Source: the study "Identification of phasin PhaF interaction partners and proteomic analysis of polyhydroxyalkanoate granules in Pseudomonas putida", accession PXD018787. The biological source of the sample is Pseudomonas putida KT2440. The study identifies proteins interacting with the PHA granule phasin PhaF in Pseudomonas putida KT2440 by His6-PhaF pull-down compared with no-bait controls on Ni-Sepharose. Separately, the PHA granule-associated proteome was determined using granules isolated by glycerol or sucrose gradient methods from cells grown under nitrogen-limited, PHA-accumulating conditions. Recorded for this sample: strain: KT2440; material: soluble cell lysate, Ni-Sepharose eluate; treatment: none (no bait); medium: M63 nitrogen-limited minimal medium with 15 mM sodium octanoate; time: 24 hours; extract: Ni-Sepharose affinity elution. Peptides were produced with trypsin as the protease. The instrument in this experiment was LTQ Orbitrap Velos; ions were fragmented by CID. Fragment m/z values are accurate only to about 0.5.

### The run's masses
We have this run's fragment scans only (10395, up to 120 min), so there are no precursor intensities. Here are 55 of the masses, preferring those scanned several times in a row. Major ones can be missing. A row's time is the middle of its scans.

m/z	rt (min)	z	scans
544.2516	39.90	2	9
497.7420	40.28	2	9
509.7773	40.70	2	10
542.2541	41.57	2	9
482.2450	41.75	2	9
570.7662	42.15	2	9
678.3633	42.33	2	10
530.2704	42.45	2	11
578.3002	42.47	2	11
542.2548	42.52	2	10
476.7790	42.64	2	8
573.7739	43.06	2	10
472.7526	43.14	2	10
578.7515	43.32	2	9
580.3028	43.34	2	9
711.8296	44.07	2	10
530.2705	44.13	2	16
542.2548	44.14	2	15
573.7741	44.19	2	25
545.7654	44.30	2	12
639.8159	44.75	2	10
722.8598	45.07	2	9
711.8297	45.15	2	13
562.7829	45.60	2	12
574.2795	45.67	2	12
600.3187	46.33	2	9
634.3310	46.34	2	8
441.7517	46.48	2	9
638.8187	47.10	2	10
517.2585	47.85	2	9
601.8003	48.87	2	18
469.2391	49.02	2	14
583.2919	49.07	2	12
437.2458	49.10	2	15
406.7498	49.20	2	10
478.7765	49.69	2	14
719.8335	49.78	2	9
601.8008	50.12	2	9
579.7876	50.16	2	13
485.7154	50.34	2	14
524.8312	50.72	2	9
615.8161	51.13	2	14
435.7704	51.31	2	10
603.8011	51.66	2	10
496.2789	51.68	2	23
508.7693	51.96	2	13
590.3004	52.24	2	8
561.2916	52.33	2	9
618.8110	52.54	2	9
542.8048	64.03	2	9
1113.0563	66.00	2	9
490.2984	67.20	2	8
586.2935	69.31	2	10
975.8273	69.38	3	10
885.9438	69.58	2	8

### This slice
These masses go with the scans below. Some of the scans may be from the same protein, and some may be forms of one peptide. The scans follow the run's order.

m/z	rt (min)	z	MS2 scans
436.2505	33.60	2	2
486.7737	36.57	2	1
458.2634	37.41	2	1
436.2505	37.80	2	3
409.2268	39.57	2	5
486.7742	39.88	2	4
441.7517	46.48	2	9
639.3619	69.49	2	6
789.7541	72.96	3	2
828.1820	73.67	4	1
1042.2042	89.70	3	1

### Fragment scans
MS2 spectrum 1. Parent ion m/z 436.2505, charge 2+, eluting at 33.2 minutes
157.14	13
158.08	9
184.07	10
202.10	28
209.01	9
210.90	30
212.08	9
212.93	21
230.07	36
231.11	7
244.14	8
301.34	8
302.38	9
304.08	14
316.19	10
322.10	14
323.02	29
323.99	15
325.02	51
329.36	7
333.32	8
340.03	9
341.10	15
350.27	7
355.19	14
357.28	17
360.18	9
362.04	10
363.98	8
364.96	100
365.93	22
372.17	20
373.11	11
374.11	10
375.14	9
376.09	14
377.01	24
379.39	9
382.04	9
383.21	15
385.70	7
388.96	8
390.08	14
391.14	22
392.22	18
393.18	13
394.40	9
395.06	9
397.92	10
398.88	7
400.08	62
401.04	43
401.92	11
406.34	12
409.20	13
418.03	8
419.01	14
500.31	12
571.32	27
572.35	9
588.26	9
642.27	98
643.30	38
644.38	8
Possible peptides: no confident match

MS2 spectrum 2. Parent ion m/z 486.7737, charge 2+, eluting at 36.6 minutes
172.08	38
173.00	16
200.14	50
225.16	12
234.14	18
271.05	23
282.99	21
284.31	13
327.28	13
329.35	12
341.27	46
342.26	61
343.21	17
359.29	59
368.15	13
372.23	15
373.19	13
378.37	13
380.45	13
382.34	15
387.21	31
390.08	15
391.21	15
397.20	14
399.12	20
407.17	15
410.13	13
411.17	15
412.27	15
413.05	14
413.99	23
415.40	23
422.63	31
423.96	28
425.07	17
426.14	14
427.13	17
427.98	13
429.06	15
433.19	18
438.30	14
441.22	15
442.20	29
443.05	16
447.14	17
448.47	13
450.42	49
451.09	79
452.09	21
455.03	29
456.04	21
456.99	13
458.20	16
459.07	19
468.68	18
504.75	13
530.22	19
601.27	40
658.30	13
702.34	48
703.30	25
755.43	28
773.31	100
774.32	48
Possible peptides:
1. [Carbamidomethyl]-AAATKPAASK: 40%
From: Polyhydroxyalkanoate granule-associated protein GA2 (PP_5007, Q88D21), if the peptide is right
Interpreted peaks: 172.08 -> a2, 200.14 -> b2, 234.14 -> y2, 271.05 -> b3, 372.23 -> b4, 387.21 -> y8²⁺, 422.63 -> y9²⁺, 601.27 -> y6, 702.34 -> y7, 703.30 -> y7 isotope, 773.31 -> y8, 774.32 -> y8 isotope

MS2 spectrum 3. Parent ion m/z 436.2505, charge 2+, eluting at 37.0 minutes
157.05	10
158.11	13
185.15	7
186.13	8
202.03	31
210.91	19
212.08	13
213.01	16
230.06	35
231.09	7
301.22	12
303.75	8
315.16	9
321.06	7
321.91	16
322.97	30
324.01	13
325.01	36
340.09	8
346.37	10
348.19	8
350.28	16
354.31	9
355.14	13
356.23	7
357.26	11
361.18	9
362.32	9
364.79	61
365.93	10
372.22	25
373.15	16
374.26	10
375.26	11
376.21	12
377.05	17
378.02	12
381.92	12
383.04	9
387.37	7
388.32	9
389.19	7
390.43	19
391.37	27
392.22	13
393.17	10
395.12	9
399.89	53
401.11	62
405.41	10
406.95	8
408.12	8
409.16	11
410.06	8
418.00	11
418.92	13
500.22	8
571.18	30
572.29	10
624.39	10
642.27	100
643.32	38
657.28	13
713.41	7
Possible peptides:
1. [Carbamidomethyl]-TAAAKPAGK: 70%
From: Polyhydroxyalkanoate granule-associated protein GA2 (PP_5007, Q88D21), if the peptide is right
Interpreted peaks: 186.13 -> y2-H2O, 202.03 -> a2, 230.06 -> b2, 301.22 -> b3, 372.22 -> y4 or b4, 500.22 -> y5 or b5, 571.18 -> y6, 572.29 -> y6 isotope, 642.27 -> y7, 643.32 -> y7 isotope, 713.41 -> y8

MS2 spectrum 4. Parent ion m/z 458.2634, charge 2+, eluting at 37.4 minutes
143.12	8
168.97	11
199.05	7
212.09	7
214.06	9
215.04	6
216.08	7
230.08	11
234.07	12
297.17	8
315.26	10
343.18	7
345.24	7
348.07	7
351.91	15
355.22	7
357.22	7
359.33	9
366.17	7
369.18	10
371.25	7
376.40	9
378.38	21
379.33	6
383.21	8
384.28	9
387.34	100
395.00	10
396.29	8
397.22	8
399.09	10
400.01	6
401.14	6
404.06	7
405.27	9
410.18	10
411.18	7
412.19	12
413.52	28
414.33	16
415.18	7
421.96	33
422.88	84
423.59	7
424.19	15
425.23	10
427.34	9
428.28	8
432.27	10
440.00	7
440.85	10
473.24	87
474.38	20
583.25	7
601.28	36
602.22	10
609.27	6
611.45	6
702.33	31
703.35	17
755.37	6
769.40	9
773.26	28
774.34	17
Possible peptides:
1. AAATKPAASK: 99%
From: Polyhydroxyalkanoate granule-associated protein GA2 (PP_5007, Q88D21)
Interpreted peaks: 143.12 -> b2, 214.06 -> b3, 216.08 -> y2-H2O, 234.07 -> y2, 297.17 -> b4-H2O, 351.91 -> y7²⁺, 387.34 -> y8²⁺, 422.88 -> y9²⁺, 473.24 -> y5, 474.38 -> y5 isotope, 601.28 -> y6, 602.22 -> y6 isotope, 702.33 -> y7, 703.35 -> y7 isotope, 755.37 -> y8-H2O, 769.40 -> b9, 773.26 -> y8, 774.34 -> y8 isotope

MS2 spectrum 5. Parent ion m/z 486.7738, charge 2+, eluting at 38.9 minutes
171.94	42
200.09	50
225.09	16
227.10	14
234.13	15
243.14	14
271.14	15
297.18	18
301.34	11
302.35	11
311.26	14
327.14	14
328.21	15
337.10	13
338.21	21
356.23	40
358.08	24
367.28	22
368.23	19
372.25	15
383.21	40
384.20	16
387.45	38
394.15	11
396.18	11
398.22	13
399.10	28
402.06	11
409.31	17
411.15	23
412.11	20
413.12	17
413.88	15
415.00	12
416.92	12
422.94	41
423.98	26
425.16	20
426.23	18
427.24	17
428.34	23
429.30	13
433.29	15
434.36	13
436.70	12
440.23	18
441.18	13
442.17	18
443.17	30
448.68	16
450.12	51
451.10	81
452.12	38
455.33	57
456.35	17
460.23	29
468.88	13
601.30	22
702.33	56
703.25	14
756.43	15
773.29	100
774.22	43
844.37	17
Against scan 4, the neutral mass is about 57.02 Da heavier. Shared peaks include scan 4's y2, y6, y7, y8, y8²⁺ and y9²⁺. Shifted by that mass: that scan's b2 to 200.09, b3 to 271.14.
Possible peptides:
1. [Carbamidomethyl]-AAATKPAASK: 80%
From: Polyhydroxyalkanoate granule-associated protein GA2 (PP_5007, Q88D21), if the peptide is right
Interpreted peaks: 171.94 -> a2, 200.09 -> b2, 234.13 -> y2, 243.14 -> a3, 271.14 -> b3, 301.34 -> y6²⁺, 372.25 -> b4, 387.45 -> y8²⁺, 422.94 -> y9²⁺, 601.30 -> y6, 702.33 -> y7, 703.25 -> y7 isotope, 773.29 -> y8, 774.22 -> y8 isotope, 844.37 -> y9

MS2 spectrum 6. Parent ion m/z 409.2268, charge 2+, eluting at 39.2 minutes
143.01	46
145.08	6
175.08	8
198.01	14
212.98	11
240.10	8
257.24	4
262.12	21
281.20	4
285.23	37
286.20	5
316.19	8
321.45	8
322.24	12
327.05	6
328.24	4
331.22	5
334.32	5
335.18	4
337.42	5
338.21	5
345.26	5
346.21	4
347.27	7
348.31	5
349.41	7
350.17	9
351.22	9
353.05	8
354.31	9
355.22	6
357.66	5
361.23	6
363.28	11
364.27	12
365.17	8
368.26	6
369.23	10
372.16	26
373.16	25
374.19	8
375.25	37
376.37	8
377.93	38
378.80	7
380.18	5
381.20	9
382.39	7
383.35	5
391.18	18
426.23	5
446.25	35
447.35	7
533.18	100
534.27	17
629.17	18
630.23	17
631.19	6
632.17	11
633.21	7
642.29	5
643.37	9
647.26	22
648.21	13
Possible peptides:
1. [Carbamidomethyl]-LNSAISR: 75%
From: Polyhydroxyalkanoate granule-associated protein GA2 (PP_5007, Q88D21), if the peptide is right
Interpreted peaks: 143.01 -> a1, 175.08 -> y1, 262.12 -> y2, 285.23 -> b2, 372.16 -> b3, 375.25 -> y3, 376.37 -> y3 isotope, 426.23 -> b4-NH3, 446.25 -> y4, 447.35 -> y4 isotope, 533.18 -> y5, 534.27 -> y5 isotope, 643.37 -> b6, 647.26 -> y6

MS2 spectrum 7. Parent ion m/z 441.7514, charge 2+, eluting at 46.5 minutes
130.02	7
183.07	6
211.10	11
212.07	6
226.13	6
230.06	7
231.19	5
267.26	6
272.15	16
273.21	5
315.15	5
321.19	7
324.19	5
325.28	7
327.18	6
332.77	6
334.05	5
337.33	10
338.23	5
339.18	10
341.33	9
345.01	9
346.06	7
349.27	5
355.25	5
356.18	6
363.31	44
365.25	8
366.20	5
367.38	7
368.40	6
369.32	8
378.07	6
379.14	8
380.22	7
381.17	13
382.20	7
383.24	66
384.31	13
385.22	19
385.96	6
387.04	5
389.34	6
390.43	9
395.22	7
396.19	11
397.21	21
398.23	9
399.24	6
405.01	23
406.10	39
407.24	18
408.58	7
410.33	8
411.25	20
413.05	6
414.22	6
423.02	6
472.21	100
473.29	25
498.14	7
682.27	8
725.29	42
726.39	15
Possible peptides: no reliable match

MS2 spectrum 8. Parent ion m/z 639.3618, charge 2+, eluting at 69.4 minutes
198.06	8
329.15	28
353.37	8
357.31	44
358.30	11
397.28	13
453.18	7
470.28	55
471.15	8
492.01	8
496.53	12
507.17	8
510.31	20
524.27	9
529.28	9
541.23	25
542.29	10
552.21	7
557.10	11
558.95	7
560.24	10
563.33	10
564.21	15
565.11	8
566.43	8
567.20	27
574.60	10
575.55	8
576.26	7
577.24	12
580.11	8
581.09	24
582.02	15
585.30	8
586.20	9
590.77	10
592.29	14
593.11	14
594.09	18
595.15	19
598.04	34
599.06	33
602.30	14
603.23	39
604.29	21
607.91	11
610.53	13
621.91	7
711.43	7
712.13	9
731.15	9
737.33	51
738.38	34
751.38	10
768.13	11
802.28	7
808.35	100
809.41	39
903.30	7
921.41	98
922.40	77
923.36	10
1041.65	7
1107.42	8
Possible peptides:
1. [Carbamidomethyl]-IWLAGLGIYSK: 70%
From: Polyhydroxyalkanoate granule-associated protein GA2 (PP_5007, Q88D21), if the peptide is right
Interpreted peaks: 329.15 -> a2, 453.18 -> b3-NH3, 470.28 -> b3, 471.15 -> b3 isotope, 510.31 -> y4, 541.23 -> b4, 542.29 -> b4 isotope, 567.20 -> y5, 711.43 -> b6, 737.33 -> y7, 808.35 -> y8, 809.41 -> y8 isotope, 903.30 -> y9-H2O, 921.41 -> y9, 1107.42 -> y10

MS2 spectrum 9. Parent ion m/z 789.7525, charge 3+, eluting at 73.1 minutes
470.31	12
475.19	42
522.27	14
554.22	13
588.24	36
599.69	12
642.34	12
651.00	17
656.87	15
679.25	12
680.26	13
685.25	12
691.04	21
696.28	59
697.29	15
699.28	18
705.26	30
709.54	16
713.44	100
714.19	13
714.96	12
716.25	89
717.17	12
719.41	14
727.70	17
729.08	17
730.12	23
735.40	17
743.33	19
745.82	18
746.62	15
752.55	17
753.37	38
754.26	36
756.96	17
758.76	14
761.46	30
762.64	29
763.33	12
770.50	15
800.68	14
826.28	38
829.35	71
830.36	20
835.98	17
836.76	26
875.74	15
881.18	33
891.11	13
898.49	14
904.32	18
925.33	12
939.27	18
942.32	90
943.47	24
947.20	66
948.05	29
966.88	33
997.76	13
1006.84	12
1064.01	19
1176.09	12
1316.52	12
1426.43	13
Possible peptides:
1. NQILNLTTDNANILLQIDNAR: 90%
From: Keratin, type I cytoskeletal 10 (KRT10, P13645, Homo sapiens) (or a close relative), a common contaminant
Interpreted peaks: 475.19 -> y4, 588.24 -> y5, 599.69 -> b11²⁺, 656.87 -> b12²⁺, 679.25 -> b6-NH3, 696.28 -> b6, 697.29 -> b6 isotope, 699.28 -> y6-NH3, 713.44 -> b13²⁺, 716.25 -> y6, 717.17 -> y6 isotope, 735.40 -> y13²⁺, 826.28 -> b15²⁺, 829.35 -> y7, 830.36 -> y7 isotope, 898.49 -> b8, 942.32 -> y8, 943.47 -> y8 isotope, 947.20 -> b17²⁺

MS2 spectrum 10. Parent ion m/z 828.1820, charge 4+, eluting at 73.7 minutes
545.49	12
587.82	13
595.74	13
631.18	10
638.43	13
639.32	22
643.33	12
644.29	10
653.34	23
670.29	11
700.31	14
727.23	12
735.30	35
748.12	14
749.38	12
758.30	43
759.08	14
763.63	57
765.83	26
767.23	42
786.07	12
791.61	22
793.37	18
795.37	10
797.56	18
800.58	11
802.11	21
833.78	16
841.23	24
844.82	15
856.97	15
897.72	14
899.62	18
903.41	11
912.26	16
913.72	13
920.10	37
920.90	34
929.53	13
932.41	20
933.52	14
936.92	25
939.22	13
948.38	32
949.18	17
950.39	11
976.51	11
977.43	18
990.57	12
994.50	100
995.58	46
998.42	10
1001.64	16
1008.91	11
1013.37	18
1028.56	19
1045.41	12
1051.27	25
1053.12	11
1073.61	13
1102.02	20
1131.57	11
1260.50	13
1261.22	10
Possible peptides:
1. IITHPNFNGNTLDNDIMLIKLSSPATLNSR: 98%
From: Trypsin (P00761, Sus scrofa), a common contaminant
Interpreted peaks: 643.33 -> y6-H2O, 758.30 -> y7, 833.78 -> b15²⁺, 932.41 -> y9, 933.52 -> y9 isotope, 936.92 -> y17²⁺, 976.51 -> b9-H2O, 977.43 -> b9-NH3, 994.50 -> b9 or y18²⁺, 1045.41 -> y10, 1051.27 -> y19²⁺

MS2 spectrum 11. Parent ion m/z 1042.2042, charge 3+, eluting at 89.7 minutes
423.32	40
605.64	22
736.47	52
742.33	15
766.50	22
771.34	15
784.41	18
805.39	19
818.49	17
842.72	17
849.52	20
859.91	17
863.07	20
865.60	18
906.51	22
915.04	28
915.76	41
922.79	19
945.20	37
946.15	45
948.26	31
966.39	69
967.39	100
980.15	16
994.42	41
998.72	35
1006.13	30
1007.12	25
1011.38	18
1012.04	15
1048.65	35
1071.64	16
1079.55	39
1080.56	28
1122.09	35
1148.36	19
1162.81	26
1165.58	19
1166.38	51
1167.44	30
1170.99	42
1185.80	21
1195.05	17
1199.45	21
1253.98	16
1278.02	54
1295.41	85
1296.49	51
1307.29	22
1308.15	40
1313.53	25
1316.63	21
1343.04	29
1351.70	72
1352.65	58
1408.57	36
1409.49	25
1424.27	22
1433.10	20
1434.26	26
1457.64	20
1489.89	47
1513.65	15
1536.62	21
Possible peptides:
1. VLDELTLTKADLEM[Oxidation]QIESLTEELAYLK: 99%
From: Keratin, type I cytoskeletal 10 (KRT10, P13645, Homo sapiens) (or a close relative), a common contaminant
Interpreted peaks: 423.32 -> y3, 736.47 -> y6, 784.41 -> b7, 842.72 -> y14²⁺, 915.76 -> b16²⁺, 966.39 -> y8, 980.15 -> b17²⁺, 1012.04 -> y17-H2O²⁺, 1079.55 -> y9, 1080.56 -> y9 isotope, 1166.38 -> y10, 1167.44 -> y10 isotope, 1170.99 -> y20²⁺, 1195.05 -> b21²⁺, 1199.45 -> b11, 1278.02 -> y22²⁺, 1295.41 -> y11, 1296.49 -> y11 isotope, 1307.29 -> b23-H2O²⁺, 1316.63 -> b23²⁺, 1351.70 -> b24²⁺, 1408.57 -> y12, 1409.49 -> y12 isotope, 1424.27 -> b25-H2O²⁺, 1433.10 -> b25²⁺, 1489.89 -> b26²⁺, 1513.65 -> y26²⁺, 1536.62 -> y13

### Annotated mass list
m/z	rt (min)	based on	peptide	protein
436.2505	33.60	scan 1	unknown	-
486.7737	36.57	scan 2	[Carbamidomethyl]-AAATKPAASK (only a guess)	Polyhydroxyalkanoate granule-associated protein GA2 (Q88D21), if the peptide is right
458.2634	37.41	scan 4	AAATKPAASK	Polyhydroxyalkanoate granule-associated protein GA2 (Q88D21)
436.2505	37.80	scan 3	[Carbamidomethyl]-TAAAKPAGK (uncertain)	Polyhydroxyalkanoate granule-associated protein GA2 (Q88D21), if the peptide is right
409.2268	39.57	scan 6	[Carbamidomethyl]-LNSAISR (uncertain)	Polyhydroxyalkanoate granule-associated protein GA2 (Q88D21), if the peptide is right
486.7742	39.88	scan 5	[Carbamidomethyl]-AAATKPAASK (uncertain)	Polyhydroxyalkanoate granule-associated protein GA2 (Q88D21), if the peptide is right
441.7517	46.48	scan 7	unknown	-
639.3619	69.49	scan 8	[Carbamidomethyl]-IWLAGLGIYSK (uncertain)	Polyhydroxyalkanoate granule-associated protein GA2 (Q88D21), if the peptide is right
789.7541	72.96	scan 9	NQILNLTTDNANILLQIDNAR	KRT10 of Homo sapiens (or a close relative), a contaminant
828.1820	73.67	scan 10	IITHPNFNGNTLDNDIMLIKLSSPATLNSR	Trypsin (P00761) of Sus scrofa, a contaminant
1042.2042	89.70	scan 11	VLDELTLTKADLEM[Oxidation]QIESLTEELAYLK	KRT10 of Homo sapiens (or a close relative), a contaminant

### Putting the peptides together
- Scans 9 and 11: 2 peptides of Keratin, type I cytoskeletal 10 (KRT10, P13645, Homo sapiens), a common contaminant. These scans cover residues 208-228 and 258-284 of its 584 residues.